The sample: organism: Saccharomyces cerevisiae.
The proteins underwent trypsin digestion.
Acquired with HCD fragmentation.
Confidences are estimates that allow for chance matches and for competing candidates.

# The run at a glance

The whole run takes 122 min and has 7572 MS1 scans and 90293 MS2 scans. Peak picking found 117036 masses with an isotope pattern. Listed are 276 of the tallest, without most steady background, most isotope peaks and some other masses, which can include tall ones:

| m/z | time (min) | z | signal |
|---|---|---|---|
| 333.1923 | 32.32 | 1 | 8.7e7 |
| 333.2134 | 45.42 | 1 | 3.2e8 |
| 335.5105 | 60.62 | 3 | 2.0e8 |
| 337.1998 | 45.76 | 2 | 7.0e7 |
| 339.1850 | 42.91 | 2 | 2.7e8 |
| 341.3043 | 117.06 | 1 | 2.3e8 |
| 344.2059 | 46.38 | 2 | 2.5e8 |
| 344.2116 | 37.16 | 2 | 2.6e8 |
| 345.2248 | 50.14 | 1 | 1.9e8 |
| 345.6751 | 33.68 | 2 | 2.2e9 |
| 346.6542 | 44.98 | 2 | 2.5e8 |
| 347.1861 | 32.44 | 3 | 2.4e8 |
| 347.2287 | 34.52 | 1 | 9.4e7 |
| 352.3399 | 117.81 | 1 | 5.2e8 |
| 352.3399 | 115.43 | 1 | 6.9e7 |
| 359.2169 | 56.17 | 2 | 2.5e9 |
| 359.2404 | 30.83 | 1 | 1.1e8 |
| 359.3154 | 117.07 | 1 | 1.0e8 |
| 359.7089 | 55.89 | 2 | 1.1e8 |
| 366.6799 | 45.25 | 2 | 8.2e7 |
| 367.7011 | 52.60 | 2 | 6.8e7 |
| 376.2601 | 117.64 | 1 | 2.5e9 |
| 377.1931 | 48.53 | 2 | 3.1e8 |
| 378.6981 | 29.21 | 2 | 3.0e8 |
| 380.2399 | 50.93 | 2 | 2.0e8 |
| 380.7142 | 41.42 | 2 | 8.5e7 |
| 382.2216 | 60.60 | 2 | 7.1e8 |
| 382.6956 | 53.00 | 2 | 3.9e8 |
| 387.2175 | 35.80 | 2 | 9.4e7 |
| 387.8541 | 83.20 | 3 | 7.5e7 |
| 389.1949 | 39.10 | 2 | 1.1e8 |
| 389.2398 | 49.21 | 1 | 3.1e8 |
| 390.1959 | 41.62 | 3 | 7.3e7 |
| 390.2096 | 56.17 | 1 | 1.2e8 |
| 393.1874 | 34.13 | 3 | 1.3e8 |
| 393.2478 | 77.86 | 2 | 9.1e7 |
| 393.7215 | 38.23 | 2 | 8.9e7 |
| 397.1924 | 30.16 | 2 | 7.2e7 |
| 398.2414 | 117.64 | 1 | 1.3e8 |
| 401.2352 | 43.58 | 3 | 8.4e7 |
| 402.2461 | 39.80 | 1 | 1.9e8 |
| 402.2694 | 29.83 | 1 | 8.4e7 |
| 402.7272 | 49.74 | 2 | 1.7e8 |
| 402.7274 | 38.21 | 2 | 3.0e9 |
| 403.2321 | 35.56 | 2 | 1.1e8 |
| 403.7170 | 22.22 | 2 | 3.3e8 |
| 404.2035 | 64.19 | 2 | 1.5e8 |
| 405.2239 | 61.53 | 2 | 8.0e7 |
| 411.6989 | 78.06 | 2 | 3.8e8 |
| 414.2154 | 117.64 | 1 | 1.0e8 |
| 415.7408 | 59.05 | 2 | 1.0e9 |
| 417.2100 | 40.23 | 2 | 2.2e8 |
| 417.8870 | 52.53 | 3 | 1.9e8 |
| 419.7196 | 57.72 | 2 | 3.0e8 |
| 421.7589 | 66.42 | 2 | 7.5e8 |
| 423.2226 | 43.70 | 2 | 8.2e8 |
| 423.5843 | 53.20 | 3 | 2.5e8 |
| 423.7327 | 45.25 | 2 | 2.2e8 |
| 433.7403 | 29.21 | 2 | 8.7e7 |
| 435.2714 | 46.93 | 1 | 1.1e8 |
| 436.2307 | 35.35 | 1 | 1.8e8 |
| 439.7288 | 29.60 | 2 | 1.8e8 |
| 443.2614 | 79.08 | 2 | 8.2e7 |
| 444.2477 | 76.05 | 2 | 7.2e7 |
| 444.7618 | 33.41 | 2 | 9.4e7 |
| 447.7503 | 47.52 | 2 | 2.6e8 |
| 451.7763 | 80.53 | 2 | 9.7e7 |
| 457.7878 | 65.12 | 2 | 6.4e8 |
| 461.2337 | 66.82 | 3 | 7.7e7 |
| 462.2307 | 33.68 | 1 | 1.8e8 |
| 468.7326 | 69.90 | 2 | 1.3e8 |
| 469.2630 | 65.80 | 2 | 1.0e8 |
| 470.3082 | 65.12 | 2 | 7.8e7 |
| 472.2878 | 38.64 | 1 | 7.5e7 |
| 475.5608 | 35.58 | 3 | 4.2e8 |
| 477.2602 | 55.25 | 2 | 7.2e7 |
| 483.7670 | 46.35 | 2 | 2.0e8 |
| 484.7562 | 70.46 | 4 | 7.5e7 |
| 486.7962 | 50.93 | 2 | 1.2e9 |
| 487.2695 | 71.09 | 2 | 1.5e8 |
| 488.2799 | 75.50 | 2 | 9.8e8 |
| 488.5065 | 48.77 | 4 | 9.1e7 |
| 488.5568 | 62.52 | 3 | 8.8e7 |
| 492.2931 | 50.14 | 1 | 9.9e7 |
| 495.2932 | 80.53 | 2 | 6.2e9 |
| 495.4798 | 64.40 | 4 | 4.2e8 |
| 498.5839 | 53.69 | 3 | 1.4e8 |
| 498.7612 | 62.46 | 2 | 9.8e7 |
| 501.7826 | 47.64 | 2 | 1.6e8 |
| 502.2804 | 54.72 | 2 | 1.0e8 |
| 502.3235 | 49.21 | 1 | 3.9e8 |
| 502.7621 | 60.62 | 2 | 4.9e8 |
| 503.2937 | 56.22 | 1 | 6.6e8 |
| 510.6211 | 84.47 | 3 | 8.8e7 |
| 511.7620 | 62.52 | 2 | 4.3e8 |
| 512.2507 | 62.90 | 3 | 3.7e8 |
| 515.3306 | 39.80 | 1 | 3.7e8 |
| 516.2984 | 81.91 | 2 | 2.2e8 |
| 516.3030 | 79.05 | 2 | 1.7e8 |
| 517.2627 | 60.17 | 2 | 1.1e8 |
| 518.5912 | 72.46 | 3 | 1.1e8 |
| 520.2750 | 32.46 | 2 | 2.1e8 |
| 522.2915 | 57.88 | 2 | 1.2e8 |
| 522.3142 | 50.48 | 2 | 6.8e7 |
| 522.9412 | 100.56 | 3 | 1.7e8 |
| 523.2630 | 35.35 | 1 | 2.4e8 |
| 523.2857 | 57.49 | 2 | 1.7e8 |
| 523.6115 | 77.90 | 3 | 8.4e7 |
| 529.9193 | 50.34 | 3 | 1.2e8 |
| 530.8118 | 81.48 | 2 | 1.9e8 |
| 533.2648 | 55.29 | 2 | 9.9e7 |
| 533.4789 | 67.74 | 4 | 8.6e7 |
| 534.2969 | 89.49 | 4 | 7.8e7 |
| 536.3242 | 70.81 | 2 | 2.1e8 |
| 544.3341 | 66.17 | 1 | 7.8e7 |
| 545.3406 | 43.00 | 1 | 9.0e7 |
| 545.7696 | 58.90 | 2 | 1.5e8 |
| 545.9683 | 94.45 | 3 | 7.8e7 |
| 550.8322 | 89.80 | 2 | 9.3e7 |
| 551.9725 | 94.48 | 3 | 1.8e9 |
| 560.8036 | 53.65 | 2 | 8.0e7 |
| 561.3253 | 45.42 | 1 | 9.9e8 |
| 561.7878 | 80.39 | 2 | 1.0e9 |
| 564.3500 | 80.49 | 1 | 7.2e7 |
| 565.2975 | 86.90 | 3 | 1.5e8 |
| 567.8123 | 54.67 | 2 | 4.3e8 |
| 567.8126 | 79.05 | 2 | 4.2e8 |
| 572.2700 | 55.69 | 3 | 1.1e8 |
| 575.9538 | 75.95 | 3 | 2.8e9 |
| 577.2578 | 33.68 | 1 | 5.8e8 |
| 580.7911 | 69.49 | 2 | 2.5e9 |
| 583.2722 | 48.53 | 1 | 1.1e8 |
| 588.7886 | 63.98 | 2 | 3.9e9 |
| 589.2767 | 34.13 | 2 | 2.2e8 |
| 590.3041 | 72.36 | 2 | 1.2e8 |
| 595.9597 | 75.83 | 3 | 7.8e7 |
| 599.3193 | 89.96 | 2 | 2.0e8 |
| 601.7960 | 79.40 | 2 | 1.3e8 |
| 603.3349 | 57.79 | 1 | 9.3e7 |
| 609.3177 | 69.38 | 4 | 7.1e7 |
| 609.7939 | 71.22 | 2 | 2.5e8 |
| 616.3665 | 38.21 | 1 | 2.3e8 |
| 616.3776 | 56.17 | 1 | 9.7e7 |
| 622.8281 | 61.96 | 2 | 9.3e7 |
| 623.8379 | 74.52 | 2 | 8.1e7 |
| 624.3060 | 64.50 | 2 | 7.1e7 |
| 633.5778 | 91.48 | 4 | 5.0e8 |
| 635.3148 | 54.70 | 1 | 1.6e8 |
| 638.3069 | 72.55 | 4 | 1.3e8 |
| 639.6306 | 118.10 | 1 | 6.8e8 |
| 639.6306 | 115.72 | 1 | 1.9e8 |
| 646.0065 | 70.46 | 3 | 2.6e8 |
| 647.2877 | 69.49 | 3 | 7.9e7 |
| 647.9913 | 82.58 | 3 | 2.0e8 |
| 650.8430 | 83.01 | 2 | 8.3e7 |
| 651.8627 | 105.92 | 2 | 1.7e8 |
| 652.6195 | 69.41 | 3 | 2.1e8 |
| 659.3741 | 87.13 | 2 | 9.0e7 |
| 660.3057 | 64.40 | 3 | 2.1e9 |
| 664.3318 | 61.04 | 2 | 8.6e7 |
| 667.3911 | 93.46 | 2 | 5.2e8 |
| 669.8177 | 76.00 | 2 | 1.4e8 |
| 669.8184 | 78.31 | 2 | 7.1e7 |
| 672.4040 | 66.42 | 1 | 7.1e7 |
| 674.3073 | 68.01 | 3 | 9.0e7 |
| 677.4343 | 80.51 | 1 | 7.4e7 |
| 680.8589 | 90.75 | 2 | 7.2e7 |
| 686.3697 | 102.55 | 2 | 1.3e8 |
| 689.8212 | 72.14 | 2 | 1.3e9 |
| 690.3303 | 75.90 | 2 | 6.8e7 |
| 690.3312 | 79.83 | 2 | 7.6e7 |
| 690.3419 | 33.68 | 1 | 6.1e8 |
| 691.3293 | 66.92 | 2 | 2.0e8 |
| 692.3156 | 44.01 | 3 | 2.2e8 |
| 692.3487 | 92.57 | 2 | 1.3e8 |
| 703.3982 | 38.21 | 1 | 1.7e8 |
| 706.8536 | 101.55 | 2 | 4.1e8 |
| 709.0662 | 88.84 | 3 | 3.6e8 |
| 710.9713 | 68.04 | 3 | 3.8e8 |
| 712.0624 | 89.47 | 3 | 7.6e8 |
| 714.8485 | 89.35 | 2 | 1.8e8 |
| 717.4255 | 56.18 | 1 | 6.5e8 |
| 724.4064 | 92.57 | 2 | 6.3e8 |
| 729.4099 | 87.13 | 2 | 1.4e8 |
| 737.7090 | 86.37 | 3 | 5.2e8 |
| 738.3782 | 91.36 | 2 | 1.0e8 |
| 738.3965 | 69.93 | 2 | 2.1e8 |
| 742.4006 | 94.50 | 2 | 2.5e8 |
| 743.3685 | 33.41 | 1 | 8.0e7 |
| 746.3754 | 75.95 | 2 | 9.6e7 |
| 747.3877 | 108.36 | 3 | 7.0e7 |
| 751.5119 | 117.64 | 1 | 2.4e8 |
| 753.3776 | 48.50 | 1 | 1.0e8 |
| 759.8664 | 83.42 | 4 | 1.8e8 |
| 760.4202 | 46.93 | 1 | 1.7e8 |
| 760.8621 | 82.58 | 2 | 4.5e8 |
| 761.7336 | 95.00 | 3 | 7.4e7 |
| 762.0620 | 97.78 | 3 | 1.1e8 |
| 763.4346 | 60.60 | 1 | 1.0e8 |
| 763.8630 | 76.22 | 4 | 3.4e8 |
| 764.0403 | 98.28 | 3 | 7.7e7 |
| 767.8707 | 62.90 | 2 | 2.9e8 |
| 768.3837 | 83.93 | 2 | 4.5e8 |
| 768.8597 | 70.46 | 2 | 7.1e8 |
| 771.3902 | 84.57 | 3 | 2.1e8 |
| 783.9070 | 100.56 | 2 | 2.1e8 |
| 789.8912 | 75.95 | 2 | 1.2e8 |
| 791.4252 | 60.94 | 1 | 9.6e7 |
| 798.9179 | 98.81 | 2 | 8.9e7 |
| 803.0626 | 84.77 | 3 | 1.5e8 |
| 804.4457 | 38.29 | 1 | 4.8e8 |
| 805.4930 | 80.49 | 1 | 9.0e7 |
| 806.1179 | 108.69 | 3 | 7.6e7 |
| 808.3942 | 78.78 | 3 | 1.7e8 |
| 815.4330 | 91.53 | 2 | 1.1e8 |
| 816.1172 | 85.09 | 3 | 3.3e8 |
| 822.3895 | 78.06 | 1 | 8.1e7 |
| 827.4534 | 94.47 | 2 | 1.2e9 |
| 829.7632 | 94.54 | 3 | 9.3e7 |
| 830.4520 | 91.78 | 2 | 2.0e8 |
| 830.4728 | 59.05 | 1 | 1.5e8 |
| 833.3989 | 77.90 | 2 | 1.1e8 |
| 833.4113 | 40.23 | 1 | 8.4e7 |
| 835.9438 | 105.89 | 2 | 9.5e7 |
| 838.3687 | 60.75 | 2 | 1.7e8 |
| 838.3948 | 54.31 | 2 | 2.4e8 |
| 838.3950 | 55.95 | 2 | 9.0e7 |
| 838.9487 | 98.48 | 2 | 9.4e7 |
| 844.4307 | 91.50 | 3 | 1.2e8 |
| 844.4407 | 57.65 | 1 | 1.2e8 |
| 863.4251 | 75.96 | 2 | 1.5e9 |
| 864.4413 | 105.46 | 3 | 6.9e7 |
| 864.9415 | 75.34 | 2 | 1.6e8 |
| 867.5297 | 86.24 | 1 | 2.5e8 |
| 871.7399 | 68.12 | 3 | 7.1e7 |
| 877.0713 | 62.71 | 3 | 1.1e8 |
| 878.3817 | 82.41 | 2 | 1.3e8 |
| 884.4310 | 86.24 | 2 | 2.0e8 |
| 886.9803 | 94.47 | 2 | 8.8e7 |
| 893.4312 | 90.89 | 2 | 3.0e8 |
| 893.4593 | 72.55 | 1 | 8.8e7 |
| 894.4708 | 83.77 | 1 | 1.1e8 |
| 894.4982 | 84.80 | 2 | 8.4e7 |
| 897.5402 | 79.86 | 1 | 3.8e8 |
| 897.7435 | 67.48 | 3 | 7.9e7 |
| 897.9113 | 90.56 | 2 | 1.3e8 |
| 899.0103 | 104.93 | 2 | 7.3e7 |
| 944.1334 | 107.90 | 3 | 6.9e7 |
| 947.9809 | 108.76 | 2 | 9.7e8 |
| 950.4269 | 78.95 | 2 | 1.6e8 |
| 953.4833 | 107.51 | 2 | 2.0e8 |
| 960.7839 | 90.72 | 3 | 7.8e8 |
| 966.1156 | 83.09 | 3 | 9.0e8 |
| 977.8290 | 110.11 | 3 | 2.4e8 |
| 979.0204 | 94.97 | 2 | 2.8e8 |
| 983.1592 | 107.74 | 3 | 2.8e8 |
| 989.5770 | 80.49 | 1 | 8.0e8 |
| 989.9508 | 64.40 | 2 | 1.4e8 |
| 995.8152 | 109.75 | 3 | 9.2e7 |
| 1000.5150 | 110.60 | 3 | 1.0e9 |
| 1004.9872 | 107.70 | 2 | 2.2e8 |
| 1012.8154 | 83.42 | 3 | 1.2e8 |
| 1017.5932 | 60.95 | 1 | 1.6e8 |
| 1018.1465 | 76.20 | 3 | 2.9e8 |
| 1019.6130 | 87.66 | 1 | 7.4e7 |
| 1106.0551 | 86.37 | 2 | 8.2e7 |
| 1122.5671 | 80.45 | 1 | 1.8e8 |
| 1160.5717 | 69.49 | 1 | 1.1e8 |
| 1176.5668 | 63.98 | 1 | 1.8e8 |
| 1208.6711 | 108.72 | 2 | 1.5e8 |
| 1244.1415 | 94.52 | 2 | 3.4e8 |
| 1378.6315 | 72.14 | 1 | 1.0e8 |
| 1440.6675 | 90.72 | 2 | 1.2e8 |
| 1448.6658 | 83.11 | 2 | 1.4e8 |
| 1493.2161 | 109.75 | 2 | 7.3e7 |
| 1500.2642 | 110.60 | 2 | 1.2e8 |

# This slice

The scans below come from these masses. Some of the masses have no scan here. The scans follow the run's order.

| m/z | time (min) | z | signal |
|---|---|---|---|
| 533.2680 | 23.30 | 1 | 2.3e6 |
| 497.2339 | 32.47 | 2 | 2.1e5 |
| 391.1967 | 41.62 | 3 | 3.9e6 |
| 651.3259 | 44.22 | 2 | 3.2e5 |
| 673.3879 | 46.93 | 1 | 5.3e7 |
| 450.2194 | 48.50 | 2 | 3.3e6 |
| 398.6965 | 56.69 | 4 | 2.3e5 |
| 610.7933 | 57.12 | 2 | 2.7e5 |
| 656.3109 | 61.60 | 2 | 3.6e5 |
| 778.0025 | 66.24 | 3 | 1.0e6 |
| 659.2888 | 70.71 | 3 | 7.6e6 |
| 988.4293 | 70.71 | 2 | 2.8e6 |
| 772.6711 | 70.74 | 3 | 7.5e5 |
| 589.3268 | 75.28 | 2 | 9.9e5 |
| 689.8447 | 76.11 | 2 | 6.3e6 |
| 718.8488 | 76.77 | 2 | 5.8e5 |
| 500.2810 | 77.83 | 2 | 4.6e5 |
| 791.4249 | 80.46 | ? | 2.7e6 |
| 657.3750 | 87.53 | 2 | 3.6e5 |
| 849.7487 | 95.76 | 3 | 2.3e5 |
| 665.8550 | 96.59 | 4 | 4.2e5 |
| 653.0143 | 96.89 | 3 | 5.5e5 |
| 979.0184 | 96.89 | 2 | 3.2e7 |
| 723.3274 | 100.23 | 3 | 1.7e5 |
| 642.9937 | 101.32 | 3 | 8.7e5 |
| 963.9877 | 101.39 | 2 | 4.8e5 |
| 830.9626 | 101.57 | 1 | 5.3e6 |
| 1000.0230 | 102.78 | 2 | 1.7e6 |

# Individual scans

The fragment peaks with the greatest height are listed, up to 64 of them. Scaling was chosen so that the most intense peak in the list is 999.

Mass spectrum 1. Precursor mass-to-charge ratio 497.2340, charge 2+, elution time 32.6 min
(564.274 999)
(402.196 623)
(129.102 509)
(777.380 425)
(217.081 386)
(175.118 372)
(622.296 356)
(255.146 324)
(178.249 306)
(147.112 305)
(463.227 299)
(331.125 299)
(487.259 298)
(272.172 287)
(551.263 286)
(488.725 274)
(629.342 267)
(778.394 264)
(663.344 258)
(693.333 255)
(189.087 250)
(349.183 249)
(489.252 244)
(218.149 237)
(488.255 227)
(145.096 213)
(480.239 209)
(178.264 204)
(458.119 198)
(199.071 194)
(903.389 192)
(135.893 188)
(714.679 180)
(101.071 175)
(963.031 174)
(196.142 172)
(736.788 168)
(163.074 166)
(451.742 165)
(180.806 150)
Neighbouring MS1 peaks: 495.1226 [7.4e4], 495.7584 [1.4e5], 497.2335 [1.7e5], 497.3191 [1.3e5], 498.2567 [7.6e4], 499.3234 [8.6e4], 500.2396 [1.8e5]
Fragment assignments: 175.118 y(1) | 189.087 a(2) | 199.071 b(2)-H2O | 217.081 b(2) | 331.125 b(3) | 349.183 y(3) | 402.196 VTNS internal | 463.227 y(4) | 488.725 precursor-NH3^2+ | 564.274 y(5) | 663.344 y(6) | 777.380 y(7)
Rank 1: TDNVTNSSR, near certain, 99%

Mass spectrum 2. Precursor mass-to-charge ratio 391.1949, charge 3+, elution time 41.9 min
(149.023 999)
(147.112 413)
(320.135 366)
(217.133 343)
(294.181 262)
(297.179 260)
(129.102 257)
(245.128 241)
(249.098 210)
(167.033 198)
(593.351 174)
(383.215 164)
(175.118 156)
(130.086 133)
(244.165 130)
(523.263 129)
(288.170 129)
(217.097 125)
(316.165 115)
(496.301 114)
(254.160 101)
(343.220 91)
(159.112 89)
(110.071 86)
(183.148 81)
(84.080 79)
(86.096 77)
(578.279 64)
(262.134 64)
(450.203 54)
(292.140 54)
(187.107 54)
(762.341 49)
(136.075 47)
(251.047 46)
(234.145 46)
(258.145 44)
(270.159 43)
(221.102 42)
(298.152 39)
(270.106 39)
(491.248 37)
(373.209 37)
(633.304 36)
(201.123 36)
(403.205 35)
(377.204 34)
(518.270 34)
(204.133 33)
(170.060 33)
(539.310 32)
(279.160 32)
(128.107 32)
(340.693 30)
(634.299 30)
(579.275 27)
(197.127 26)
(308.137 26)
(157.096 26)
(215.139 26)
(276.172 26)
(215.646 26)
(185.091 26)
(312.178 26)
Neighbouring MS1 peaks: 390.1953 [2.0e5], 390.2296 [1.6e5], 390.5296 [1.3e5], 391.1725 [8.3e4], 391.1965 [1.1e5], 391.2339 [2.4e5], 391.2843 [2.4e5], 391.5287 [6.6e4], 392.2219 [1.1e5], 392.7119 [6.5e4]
Fragment assignments: 84.080 immonium K-NH3 | 129.102 y(1)-H2O | 130.086 y(1)-NH3 | 147.112 y(1) | 254.160 b(2) | 258.145 y(2)-H2O | 262.134 b(5)^2+ | 377.204 y(3) | 491.248 y(4) | 523.263 b(5) | 578.279 y(5)
Rank 1: PRPGDASNTEK, very likely, 90%

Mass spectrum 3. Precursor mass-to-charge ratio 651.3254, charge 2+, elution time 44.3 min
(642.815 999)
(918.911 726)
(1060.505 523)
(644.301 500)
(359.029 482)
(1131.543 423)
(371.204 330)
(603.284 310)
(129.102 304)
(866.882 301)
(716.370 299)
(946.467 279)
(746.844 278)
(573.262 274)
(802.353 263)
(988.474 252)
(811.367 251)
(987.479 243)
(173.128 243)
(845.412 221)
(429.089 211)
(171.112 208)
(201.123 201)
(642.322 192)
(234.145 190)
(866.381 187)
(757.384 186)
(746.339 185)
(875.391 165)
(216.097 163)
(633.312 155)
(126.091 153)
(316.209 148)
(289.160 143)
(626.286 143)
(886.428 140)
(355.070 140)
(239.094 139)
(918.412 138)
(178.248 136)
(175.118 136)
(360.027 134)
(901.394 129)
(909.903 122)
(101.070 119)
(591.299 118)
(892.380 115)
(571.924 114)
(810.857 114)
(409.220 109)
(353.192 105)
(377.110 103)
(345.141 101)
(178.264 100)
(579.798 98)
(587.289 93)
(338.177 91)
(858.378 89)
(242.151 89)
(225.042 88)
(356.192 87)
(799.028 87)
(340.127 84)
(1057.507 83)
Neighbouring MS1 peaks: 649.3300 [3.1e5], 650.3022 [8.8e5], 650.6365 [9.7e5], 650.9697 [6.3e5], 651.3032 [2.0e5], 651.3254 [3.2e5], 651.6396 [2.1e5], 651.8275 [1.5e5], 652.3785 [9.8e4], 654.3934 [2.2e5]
Fragment assignments: 171.112 b(1) | 175.118 y(1) | 242.151 b(2) | 289.160 y(2) | 338.177 b(3)-H2O | 345.141 NTE internal | 356.192 b(3) | 603.284 y(5) | 642.322 precursor-H2O^2+ | 642.815 precursor-NH3^2+ | 716.370 y(6) | 845.412 y(7) | 946.467 y(8) | 1060.505 y(9) | 1131.543 y(10)
Rank 1: [Acetyl]-KANTEINAENR, very likely, 85%; alternatively anything else, long shot, 15%

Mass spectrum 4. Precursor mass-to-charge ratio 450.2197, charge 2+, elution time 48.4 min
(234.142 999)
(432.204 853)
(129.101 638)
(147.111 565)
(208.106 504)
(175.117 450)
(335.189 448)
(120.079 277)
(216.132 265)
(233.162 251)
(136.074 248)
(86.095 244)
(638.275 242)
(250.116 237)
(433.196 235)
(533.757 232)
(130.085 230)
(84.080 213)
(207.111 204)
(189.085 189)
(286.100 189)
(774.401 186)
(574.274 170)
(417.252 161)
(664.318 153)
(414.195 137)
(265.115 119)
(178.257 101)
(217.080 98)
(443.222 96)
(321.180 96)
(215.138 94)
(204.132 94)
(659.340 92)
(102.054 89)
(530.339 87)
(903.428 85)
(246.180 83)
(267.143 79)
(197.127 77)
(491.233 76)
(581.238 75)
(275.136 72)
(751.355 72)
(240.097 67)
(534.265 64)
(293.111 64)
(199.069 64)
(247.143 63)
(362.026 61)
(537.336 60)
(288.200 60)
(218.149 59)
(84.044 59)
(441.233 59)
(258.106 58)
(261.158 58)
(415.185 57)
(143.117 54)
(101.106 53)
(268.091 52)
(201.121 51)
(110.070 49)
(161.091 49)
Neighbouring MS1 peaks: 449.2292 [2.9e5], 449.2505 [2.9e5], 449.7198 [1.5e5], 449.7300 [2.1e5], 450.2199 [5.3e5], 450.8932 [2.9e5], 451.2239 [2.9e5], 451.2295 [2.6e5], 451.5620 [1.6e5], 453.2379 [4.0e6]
Fragment assignments: -
Rank 1: none found

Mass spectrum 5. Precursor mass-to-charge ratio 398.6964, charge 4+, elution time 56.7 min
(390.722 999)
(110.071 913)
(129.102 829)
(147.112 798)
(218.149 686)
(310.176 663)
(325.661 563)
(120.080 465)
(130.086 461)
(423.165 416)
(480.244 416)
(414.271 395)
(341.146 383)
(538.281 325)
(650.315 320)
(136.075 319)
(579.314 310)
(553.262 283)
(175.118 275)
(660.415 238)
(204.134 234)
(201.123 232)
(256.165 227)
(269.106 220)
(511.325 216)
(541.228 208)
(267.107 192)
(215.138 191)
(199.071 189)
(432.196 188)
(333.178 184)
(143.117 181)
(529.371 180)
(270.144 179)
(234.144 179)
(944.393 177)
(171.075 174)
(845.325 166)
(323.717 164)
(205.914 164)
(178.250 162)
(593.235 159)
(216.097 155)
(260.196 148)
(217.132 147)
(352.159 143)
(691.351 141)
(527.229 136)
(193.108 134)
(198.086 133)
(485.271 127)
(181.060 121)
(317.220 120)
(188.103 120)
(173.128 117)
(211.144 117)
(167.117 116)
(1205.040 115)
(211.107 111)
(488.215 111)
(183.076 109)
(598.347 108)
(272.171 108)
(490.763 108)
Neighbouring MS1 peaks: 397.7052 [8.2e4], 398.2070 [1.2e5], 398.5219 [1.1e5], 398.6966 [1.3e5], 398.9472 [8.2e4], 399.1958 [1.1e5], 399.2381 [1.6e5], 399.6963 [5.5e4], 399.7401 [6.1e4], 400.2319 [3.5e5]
Fragment assignments: 110.071 immonium H | 129.102 y(1)-H2O | 130.086 y(1)-NH3 | 136.075 immonium Y | 147.112 y(1) | 204.134 y(2) | 256.165 y(5)^2+ | 267.107 b(2) | 317.220 y(3) | 352.159 HDV internal | 414.271 y(4) | 423.165 b(6)^2+ | 511.325 y(5) | 541.228 b(8)^2+ | 593.235 b(4) | 845.325 b(6) | 944.393 b(7)
Rank 1: HEYYHDVHPPLGK, near certain, 99%

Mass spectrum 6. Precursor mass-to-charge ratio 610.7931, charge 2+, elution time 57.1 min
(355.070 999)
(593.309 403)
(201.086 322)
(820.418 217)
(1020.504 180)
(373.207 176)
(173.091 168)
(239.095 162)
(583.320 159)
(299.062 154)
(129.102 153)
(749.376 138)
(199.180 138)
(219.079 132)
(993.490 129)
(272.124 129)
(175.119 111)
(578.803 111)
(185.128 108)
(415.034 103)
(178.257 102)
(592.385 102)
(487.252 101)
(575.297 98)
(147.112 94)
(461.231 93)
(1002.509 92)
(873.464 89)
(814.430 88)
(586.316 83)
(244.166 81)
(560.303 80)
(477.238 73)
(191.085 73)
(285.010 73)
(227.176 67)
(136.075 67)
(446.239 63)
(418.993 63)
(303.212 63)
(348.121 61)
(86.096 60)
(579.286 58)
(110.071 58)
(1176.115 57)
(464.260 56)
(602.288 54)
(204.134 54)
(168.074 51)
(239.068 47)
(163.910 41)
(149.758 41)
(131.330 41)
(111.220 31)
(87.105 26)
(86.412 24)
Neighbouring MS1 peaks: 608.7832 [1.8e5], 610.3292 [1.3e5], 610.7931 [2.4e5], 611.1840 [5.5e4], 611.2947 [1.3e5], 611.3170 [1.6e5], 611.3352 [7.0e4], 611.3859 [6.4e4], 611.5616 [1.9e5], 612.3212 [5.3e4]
Fragment assignments: 129.102 y(1)-H2O | 136.075 immonium Y | 147.112 y(1) | 173.091 a(2) | 201.086 b(2) | 272.124 b(3) | 373.207 y(3) | 487.252 y(4) | 586.316 y(5) | 749.376 y(6) | 820.418 y(7) | 1020.504 y(9)
Rank 1: AEAEAYVNPEK, near certain, 99%

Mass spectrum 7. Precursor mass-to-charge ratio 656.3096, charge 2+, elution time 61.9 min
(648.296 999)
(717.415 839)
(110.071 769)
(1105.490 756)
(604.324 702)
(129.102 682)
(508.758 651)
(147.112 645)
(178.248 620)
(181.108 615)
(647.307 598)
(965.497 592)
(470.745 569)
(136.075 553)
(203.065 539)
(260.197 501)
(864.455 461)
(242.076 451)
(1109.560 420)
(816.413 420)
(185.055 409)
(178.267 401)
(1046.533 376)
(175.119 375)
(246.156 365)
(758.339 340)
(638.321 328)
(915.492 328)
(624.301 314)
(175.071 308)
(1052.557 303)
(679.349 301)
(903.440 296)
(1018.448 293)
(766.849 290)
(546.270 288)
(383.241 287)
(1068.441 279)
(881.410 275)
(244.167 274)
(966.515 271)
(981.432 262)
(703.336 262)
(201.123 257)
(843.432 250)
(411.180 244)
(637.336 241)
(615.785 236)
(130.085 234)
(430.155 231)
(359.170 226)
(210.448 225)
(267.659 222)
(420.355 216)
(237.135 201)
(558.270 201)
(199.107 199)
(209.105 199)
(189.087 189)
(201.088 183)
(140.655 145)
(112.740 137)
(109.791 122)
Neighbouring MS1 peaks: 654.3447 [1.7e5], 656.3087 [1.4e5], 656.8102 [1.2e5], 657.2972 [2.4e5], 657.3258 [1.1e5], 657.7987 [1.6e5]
Fragment assignments: 129.102 y(1)-H2O | 130.085 y(1)-NH3 | 147.112 y(1) | 175.071 a(2) | 185.055 b(2)-H2O | 203.065 b(2) | 242.076 b(3)-H2O | 260.197 y(2) | 430.155 b(5)-H2O | 546.270 y(10)-H2O^2+ | 604.324 y(5) | 647.307 precursor-H2O^2+ | 717.415 y(6) | 864.455 y(7) | 965.497 y(8) | 1109.560 y(10)
Rank 1: DSGSTM[Oxidation]INTELK, near certain, 99%

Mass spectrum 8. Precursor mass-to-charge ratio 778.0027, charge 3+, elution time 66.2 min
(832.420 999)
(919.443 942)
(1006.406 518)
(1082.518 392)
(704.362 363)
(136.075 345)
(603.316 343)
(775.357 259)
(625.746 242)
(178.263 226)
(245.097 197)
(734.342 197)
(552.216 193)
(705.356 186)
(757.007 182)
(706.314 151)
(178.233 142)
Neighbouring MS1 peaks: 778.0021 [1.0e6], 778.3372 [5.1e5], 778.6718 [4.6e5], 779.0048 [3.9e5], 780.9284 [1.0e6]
Fragment assignments: 136.075 immonium Y | 245.097 PM[Oxidation] internal | 552.216 b(5)-NH3 | 603.316 y(5) | 625.746 b(11)^2+ | 704.362 y(6) | 832.420 y(8) | 1006.406 b(9) | 1082.518 y(10)
Rank 1: AGYNYHGNEPM[Oxidation]YSGATGEELR, very likely, 90%

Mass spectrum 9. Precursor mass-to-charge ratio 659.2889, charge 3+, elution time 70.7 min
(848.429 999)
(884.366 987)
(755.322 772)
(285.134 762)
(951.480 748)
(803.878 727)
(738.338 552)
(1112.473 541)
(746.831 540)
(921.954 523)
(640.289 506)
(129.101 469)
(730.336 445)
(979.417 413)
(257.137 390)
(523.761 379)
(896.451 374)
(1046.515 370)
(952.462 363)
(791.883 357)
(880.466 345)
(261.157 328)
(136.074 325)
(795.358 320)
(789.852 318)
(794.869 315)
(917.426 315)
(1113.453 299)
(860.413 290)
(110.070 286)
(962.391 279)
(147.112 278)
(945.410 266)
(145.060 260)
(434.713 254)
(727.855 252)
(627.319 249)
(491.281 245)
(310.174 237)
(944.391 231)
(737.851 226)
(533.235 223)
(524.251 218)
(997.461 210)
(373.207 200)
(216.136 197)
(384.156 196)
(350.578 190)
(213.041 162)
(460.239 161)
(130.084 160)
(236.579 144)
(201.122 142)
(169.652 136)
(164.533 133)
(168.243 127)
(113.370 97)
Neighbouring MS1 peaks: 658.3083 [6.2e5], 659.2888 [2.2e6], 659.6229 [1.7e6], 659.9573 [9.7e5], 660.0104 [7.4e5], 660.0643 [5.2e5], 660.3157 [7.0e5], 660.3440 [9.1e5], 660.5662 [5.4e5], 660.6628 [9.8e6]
Fragment assignments: 129.101 y(1)-H2O | 130.084 y(1)-NH3 | 136.074 immonium Y | 145.060 b(2) | 147.112 y(1) | 310.174 y(2) | 640.289 y(5) | 737.851 y(12)^2+ | 755.322 y(6) | 794.869 y(13)^2+ | 884.366 y(7) | 962.391 b(9)-NH3 | 979.417 b(9) | 997.461 y(8) | 1112.473 y(9)
Rank 1: SGNENFSKDIEDDTNYK, near certain, 99%

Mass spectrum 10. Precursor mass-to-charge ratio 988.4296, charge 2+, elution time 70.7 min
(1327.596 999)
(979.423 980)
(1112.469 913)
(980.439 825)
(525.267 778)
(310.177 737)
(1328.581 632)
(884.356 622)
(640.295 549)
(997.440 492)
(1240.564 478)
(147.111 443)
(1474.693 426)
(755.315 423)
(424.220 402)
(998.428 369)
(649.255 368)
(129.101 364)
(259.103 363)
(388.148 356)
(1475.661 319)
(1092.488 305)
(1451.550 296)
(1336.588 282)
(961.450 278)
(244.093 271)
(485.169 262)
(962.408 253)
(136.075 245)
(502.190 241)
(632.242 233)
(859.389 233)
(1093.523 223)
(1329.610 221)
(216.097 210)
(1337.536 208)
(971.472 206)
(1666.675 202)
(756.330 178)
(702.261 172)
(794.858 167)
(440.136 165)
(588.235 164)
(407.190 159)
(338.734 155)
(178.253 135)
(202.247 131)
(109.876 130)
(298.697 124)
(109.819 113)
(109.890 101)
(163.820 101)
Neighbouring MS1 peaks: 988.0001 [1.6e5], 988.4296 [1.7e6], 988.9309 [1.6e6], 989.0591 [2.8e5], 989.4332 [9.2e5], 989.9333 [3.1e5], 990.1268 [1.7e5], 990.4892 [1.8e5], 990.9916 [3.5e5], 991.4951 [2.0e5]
The same neutral mass as scan 9, in a different charge state and at about the same time. Shared peaks include that scan's y(1), y(2), y(5), y(6), y(7), y(8), y(9) and y(13)^2+.
Fragment assignments: 129.101 y(1)-H2O | 136.075 immonium Y | 147.111 y(1) | 216.097 TN internal | 244.093 NE internal | 259.103 b(3) | 310.177 y(2) | 388.148 b(4) | 407.190 y(3)-NH3 | 424.220 y(3) | 485.169 b(5)-NH3 | 502.190 b(5) | 525.267 y(4) | 632.242 b(6)-NH3 | 640.295 y(5) | 649.255 b(6) | 755.315 y(6) | 794.858 y(13)^2+ | 859.389 y(14)^2+ | 884.356 y(7) | 979.423 b(9) | 980.439 y(8)-NH3 | 997.440 y(8) | 1092.488 b(10) | 1112.469 y(9) | 1240.564 y(10) | 1327.596 y(11) | 1336.588 b(12) | 1474.693 y(12) | 1666.675 b(15)
Rank 1: SGNENFSKDIEDDTNYK, near certain, 99%

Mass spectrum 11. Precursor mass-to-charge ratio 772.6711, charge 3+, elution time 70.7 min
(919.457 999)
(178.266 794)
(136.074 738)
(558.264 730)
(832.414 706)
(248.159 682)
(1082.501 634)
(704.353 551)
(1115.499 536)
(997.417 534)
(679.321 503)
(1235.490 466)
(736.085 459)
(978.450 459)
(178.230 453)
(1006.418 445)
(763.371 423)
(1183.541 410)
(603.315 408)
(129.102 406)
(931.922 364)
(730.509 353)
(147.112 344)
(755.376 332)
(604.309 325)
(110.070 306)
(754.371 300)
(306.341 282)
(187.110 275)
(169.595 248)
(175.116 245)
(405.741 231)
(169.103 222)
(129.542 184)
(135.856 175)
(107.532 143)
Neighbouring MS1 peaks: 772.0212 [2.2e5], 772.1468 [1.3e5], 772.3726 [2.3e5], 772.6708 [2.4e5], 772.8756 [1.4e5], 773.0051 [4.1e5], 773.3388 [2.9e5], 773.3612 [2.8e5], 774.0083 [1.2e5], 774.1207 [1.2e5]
Compared with scan 8, this peptide measures about 15.99 Da lighter. The peaks in common include that scan's b(9), y(5), y(6), y(8) and y(10).
Fragment assignments: 110.070 immonium H | 136.074 immonium Y | 175.116 y(1) | 603.315 y(5) | 704.353 y(6) | 832.414 y(8) | 919.457 y(9) | 1006.418 b(9) | 1082.501 y(10)
Rank 1: AGYNYHGNEPMYSGATGEELR, very likely, 90%

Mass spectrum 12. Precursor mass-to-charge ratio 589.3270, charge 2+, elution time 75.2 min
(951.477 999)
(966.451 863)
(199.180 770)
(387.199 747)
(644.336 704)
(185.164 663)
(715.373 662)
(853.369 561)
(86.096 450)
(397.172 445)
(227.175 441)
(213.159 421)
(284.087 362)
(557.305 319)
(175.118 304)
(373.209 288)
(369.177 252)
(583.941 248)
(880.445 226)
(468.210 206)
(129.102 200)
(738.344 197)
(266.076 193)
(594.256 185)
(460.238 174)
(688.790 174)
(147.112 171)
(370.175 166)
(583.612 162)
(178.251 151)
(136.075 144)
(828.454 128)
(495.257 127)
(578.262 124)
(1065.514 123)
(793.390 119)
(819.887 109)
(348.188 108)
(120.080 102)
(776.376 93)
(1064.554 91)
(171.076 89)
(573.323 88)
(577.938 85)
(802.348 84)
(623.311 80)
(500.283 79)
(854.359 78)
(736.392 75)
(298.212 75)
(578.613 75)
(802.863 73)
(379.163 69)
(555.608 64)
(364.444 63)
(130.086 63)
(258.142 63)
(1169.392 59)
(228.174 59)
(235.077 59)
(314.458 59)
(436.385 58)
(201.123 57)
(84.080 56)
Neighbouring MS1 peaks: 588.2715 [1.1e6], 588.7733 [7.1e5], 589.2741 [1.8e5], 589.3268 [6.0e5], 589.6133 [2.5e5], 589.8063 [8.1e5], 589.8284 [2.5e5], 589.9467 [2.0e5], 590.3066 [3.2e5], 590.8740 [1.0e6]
Fragment assignments: 84.080 immonium K-NH3 | 86.096 immonium L/I | 129.102 y(1)-H2O | 130.086 y(1)-NH3 | 136.075 immonium Y | 147.112 y(1) | 199.180 a(2) | 227.175 b(2) | 258.142 y(2)-H2O | 298.212 b(3) | 373.209 y(3) | 379.163 ASGY internal | 460.238 y(4) | 573.323 y(5) | 736.392 y(6) | 776.376 y(7)-NH3 | 880.445 y(8) | 951.477 y(9) | 1064.554 y(10)
Rank 1: LIASGYLSPEK, near certain, 99%

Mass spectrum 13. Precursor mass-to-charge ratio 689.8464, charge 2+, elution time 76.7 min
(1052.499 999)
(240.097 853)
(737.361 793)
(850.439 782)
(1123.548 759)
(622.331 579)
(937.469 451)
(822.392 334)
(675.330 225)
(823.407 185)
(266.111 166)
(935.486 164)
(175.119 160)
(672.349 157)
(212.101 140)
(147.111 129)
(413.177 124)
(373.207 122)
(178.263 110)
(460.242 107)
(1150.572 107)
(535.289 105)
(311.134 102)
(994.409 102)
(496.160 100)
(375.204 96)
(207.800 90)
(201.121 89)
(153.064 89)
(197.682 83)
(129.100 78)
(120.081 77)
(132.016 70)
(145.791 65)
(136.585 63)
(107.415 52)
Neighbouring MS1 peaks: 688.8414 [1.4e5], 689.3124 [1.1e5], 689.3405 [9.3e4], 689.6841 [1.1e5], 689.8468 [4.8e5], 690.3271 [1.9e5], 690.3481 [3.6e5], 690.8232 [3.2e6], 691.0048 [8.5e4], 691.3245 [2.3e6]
Fragment assignments: 120.081 immonium F | 129.100 y(1)-H2O | 147.111 y(1) | 201.121 a(2) | 373.207 y(3) | 460.242 y(4) | 675.330 y(6) | 822.392 y(7) | 935.486 y(8) | 1150.572 y(10)
Rank 1: LDNTLFSQSPEK, near certain, 99%

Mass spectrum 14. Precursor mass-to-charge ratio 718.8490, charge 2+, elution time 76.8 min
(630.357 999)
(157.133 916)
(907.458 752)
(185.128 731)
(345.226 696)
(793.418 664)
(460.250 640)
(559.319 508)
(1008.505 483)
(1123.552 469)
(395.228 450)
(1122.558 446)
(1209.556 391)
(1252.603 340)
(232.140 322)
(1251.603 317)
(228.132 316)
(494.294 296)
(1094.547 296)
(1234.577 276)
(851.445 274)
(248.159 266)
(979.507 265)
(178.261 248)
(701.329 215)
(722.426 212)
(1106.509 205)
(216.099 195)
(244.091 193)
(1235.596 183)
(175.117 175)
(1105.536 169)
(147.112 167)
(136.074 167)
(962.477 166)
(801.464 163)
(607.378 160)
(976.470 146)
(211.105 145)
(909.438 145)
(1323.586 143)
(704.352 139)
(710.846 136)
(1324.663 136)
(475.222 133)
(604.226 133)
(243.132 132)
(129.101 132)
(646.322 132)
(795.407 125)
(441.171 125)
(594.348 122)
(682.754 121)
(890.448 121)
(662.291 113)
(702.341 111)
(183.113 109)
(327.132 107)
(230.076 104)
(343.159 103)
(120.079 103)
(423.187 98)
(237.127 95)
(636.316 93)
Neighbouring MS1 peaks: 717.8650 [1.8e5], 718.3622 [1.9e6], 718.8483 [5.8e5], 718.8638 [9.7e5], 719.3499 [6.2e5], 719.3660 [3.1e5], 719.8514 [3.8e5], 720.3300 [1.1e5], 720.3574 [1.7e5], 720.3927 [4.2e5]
Fragment assignments: 120.079 immonium F | 129.101 y(1)-H2O | 147.112 y(1) | 211.105 b(2)-NH3 | 228.132 b(2) | 248.159 y(2) | 343.159 b(3) | 395.228 y(3) | 494.294 y(4) | 607.378 y(5) | 851.445 y(7) | 962.477 y(8)-NH3 | 979.507 y(8) | 1209.556 y(10)
Rank 1: LNDDQEDIVFTK, near certain, 99%

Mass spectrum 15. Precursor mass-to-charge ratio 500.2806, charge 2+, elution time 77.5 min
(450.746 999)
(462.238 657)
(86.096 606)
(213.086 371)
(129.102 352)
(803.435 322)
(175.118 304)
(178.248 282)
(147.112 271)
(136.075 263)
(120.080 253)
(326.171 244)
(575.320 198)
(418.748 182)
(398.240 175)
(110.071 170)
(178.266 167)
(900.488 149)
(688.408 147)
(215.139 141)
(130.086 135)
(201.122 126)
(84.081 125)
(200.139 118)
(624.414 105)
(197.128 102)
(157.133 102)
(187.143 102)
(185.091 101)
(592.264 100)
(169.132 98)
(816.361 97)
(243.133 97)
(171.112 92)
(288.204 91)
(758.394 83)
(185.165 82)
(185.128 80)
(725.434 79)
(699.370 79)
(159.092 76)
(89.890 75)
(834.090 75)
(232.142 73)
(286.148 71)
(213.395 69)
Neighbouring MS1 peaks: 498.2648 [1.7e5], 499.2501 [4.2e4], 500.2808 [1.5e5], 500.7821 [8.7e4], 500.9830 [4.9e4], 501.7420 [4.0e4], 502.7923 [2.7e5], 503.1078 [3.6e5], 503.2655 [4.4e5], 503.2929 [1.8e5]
Fragment assignments: 84.081 immonium K-NH3 | 86.096 immonium L/I | 129.102 y(1)-H2O | 130.086 y(1)-NH3 | 147.112 y(1) | 169.132 a(2) | 185.091 PD-CO internal | 197.128 b(2) | 200.139 y(2)-H2O | 201.122 y(2)-NH3 | 213.086 PD internal | 326.171 PDL internal | 398.240 y(4)-CH4SO | 418.748 y(8)-CH4SO^2+ | 450.746 y(8)^2+ | 462.238 y(4) | 575.320 y(5) | 688.408 y(6) | 803.435 y(7) | 900.488 y(8)
Rank 1: VPDLLPM[Oxidation]AK, near certain, 99%

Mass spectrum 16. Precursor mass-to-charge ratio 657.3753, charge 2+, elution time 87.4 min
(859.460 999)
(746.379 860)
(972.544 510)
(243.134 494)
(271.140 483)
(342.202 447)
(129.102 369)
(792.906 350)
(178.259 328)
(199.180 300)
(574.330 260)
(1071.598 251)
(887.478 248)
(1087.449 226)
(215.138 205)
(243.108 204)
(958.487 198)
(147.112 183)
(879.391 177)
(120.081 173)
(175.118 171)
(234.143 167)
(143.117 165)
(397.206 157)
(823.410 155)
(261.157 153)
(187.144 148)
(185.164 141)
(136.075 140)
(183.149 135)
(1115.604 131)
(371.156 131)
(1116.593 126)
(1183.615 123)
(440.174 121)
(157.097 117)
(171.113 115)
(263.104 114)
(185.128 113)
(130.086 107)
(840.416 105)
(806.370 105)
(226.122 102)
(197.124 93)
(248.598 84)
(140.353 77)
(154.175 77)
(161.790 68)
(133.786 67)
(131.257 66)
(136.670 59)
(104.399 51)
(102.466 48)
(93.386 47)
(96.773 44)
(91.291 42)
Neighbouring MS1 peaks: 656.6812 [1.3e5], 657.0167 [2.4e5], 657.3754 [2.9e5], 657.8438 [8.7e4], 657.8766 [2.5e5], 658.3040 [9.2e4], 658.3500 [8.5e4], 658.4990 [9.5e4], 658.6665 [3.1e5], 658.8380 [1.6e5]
Fragment assignments: 175.118 y(1) | 215.138 a(2) | 243.134 b(2) | 342.202 b(3) | 574.330 y(5) | 746.379 y(7) | 859.460 y(8) | 972.544 y(9)
Rank 1: ELVILGDSNVVR, near certain, 98%

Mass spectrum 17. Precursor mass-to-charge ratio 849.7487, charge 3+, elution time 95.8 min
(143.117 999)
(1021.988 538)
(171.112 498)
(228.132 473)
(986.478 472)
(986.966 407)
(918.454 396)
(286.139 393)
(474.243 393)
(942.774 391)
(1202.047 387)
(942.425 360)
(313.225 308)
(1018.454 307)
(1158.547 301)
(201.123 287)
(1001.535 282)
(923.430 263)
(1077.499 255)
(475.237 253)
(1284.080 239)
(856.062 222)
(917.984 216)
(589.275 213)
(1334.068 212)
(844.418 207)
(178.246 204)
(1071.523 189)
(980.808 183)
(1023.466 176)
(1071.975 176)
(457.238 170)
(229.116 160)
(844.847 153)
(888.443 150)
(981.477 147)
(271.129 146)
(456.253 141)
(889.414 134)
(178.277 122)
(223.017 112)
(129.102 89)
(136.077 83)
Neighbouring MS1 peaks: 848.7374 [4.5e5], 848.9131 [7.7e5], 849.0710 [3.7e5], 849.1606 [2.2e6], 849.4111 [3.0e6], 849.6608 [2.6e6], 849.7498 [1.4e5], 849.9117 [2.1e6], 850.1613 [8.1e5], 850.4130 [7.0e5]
Fragment assignments: -
Rank 1: none found

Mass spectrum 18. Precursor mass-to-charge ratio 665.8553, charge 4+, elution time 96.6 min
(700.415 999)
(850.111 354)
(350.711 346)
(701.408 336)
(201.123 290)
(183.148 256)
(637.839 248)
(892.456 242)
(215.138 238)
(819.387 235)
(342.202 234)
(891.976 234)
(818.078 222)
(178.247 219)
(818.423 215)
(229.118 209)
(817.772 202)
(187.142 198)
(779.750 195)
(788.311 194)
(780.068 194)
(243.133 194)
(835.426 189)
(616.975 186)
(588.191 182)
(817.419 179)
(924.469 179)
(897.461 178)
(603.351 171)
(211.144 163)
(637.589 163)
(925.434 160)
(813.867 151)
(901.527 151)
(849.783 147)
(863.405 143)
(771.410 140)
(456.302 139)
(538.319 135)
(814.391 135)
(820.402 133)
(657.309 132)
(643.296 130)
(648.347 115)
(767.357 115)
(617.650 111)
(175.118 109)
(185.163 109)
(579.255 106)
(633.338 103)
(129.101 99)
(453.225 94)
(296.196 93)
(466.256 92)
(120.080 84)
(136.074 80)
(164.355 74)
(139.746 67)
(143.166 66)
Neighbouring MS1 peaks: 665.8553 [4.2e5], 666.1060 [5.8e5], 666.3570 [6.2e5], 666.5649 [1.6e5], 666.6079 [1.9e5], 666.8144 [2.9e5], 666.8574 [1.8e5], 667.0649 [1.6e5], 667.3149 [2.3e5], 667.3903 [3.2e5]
Fragment assignments: 120.080 immonium F | 136.074 immonium Y | 175.118 y(1) | 183.148 a(2) | 211.144 b(2) | 342.202 y(6)-NH3^2+ | 350.711 y(6)^2+ | 603.351 y(5) | 700.415 y(6) | 817.419 y(21)^3+ | 849.783 y(22)^3+ | 850.111 y(22)^3+ isotope | 924.469 b(16)^2+
Rank 1: IPIGYWHVEDGKHLDSLPFAPLR, very likely, 90%

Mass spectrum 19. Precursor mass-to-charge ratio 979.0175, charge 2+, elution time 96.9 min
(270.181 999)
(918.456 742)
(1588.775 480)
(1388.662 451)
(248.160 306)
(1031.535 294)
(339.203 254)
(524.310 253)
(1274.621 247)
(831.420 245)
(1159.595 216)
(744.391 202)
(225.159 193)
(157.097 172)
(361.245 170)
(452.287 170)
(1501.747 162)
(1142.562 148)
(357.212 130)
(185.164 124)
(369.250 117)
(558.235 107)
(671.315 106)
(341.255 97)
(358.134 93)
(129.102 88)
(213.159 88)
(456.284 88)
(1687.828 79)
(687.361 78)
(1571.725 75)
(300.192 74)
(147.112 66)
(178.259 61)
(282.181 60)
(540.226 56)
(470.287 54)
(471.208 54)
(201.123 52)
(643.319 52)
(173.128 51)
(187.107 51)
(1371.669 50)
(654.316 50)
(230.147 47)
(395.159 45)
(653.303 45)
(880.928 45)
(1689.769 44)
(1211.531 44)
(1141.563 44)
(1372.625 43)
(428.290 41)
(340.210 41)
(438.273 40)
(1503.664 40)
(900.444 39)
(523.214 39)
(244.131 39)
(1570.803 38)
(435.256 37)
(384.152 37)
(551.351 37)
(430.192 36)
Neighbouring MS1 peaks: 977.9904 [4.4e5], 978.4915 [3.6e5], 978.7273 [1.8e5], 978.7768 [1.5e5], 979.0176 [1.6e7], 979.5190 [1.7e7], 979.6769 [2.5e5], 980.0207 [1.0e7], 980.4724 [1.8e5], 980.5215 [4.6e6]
Fragment assignments: 129.102 a(2) | 147.112 y(1) | 157.097 b(2) | 173.128 SL-CO internal | 185.164 VL-CO internal | 187.107 VS internal | 201.123 SL internal | 213.159 VL internal | 230.147 y(2)-H2O | 248.160 y(2) | 270.181 b(3) | 282.181 LVS-H2O internal | 300.192 LVS internal | 341.255 a(4) | 358.134 NDQ internal | 361.245 y(3) | 369.250 b(4) | 384.152 GYY internal | 430.192 SLND internal | 438.273 b(5)-H2O | 456.284 b(5) | 524.310 y(4) | 551.351 b(6)-H2O | 687.361 y(5) | 744.391 y(6) | 831.420 y(7) | 900.444 y(8)-H2O | 918.456 y(8) | 1031.535 y(9) | 1142.562 y(10)-NH3 | 1159.595 y(10) | 1274.621 y(11) | 1388.662 y(12) | 1501.747 y(13) | 1588.775 y(14) | 1687.828 y(15)
Rank 1: GVLVSLNDQISSGYYITK, near certain, 99%

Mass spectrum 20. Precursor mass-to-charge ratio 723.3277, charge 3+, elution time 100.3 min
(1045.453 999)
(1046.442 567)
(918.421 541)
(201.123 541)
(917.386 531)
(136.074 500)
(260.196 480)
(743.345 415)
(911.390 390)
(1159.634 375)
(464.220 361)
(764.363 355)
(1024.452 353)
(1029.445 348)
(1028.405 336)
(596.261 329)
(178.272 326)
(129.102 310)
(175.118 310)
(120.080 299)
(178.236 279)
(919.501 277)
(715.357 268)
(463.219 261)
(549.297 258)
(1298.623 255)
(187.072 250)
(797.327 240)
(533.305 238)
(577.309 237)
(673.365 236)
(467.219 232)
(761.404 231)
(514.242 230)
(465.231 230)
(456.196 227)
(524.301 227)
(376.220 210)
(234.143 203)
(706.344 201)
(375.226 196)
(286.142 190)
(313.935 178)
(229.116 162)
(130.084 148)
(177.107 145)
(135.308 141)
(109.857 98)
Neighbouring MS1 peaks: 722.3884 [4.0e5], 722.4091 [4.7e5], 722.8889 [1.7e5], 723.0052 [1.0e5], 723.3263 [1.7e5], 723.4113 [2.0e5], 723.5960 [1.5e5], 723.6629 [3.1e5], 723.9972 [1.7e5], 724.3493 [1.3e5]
Fragment assignments: 120.080 immonium F | 136.074 immonium Y | 175.118 y(1) | 201.123 a(2) | 229.116 b(2) | 456.196 b(7)^2+ | 467.219 y(3) | 596.261 y(4) | 743.345 y(5) | 911.390 b(7) | 917.386 y(6) | 1024.452 b(8) | 1028.405 y(7)-NH3 | 1045.453 y(7)
Rank 1: DIDKYEM[+15.9949]LVQC[+71.0371]FEYER, very likely, 90%

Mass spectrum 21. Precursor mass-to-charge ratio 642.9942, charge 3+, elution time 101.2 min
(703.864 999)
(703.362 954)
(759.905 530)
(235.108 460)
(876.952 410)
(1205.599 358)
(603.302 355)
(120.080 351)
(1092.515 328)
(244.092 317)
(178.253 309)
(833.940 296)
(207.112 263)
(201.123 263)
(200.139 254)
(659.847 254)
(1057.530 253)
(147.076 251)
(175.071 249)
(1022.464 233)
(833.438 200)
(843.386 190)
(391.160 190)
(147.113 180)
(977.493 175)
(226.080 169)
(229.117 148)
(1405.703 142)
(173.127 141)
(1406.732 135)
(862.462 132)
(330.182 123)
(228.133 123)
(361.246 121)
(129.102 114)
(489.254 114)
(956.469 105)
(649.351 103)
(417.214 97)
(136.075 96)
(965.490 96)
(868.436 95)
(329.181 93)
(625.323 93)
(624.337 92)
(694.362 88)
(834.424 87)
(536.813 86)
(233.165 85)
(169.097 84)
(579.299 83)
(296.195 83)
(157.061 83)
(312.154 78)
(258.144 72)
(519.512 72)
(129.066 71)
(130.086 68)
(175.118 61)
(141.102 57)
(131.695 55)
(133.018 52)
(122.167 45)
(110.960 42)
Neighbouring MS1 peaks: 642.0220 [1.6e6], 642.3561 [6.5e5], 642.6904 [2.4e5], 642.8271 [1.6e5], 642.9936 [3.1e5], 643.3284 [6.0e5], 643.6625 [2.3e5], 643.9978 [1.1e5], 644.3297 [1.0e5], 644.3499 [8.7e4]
Fragment assignments: 120.080 immonium F | 129.102 y(1)-H2O | 130.086 y(1)-NH3 | 147.076 a(2) | 147.113 y(1) | 157.061 b(2)-H2O | 173.127 IS-CO internal | 175.071 b(2) | 201.123 IS internal | 207.112 SF-CO internal | 229.117 LD internal | 235.108 SF internal | 244.092 b(3)-H2O | 361.246 y(3) | 391.160 b(4)-H2O | 489.254 y(8)^2+ | 603.302 y(10)^2+ | 659.847 y(11)^2+ | 694.362 y(12)-H2O^2+ | 703.362 y(12)^2+ | 703.864 y(12)^2+ isotope | 759.905 y(13)^2+ | 833.438 y(14)^2+ | 833.940 y(14)^2+ isotope | 862.462 y(7) | 868.436 y(15)-NH3^2+ | 876.952 y(15)^2+ | 977.493 y(8) | 1092.515 y(9) | 1205.599 y(10) | 1405.703 y(12)
Rank 1: SSSFISILDDETRDTLK, near certain, 99%

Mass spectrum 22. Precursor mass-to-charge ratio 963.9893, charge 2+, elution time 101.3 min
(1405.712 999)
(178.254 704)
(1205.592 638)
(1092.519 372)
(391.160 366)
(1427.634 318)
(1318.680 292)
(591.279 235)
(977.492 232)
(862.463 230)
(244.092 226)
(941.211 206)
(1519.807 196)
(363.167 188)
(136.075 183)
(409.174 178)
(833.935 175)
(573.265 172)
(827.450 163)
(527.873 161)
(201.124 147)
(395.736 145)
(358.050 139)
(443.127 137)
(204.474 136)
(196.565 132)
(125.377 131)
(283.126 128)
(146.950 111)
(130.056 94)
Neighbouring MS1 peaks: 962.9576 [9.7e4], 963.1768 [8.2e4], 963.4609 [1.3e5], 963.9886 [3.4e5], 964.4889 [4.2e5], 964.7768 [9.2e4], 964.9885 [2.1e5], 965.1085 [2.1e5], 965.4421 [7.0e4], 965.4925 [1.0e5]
The same neutral mass as scan 21, in a different charge state and at about the same time. The peaks in common include that scan's y(7), y(8), y(9), y(10) and y(12).
Fragment assignments: 201.124 IS internal | 244.092 b(3)-H2O | 391.160 b(4)-H2O | 409.174 b(4) | 591.279 b(6)-H2O | 862.463 y(7) | 977.492 y(8) | 1092.519 y(9) | 1205.592 y(10) | 1318.680 y(11) | 1405.712 y(12)
Rank 1: SSSFISILDDETRDTLK, very likely, 90%

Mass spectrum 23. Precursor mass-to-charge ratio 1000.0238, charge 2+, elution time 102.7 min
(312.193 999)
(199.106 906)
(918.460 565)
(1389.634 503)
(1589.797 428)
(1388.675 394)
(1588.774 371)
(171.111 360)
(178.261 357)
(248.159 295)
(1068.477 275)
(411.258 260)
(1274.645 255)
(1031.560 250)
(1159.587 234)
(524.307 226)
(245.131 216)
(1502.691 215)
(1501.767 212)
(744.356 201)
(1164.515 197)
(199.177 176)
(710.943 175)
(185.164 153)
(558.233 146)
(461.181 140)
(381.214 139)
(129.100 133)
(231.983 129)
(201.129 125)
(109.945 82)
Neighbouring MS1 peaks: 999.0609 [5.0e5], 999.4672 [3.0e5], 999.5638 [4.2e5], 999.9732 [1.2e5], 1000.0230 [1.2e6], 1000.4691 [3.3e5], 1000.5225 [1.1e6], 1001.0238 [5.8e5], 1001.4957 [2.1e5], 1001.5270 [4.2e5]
Compared with scan 19, the neutral mass is about 42.01 Da heavier. Recurring here: scan 19's y(2), y(4), y(8), y(10), y(11), y(12), y(13) and y(14). Moved by the same mass: scan 19's b(2) to 199.106, b(3) to 312.193, b(4) to 411.258.
Fragment assignments: 171.111 a(2) | 199.106 b(2) | 248.159 y(2) | 312.193 b(3) | 411.258 b(4) | 524.307 y(4) | 918.460 y(8) | 1031.560 y(9) | 1159.587 y(10) | 1274.645 y(11) | 1388.675 y(12) | 1501.767 y(13) | 1588.774 y(14)
Rank 1: [Acetyl]-GVLVSLNDQISSGYYITK, likely, 80%; alternatively anything else, long shot, 20%

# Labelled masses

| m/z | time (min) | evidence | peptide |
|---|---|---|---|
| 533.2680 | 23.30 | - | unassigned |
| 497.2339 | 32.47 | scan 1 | TDNVTNSSR |
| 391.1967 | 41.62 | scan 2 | PRPGDASNTEK |
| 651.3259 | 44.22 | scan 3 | [Acetyl]-KANTEINAENR |
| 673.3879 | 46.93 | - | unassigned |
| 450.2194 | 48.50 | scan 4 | unassigned |
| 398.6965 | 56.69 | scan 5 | HEYYHDVHPPLGK |
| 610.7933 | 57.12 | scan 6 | AEAEAYVNPEK |
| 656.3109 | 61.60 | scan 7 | DSGSTM[Oxidation]INTELK |
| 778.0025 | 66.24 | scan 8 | AGYNYHGNEPM[Oxidation]YSGATGEELR |
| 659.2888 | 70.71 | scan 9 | SGNENFSKDIEDDTNYK |
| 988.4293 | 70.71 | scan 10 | SGNENFSKDIEDDTNYK |
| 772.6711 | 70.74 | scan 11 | AGYNYHGNEPMYSGATGEELR |
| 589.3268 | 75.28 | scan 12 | LIASGYLSPEK |
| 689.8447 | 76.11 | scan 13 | LDNTLFSQSPEK |
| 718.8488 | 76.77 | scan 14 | LNDDQEDIVFTK |
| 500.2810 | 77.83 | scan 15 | VPDLLPM[Oxidation]AK |
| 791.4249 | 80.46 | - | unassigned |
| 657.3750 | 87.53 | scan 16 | ELVILGDSNVVR |
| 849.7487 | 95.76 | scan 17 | unassigned |
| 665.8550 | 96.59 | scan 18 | IPIGYWHVEDGKHLDSLPFAPLR |
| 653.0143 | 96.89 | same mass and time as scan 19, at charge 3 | GVLVSLNDQISSGYYITK |
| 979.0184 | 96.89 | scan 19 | GVLVSLNDQISSGYYITK |
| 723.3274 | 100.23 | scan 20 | DIDKYEM[+15.9949]LVQC[+71.0371]FEYER |
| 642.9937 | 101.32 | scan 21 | SSSFISILDDETRDTLK |
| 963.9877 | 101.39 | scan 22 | SSSFISILDDETRDTLK |
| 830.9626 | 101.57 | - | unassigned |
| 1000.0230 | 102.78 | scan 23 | [Acetyl]-GVLVSLNDQISSGYYITK (uncertain) |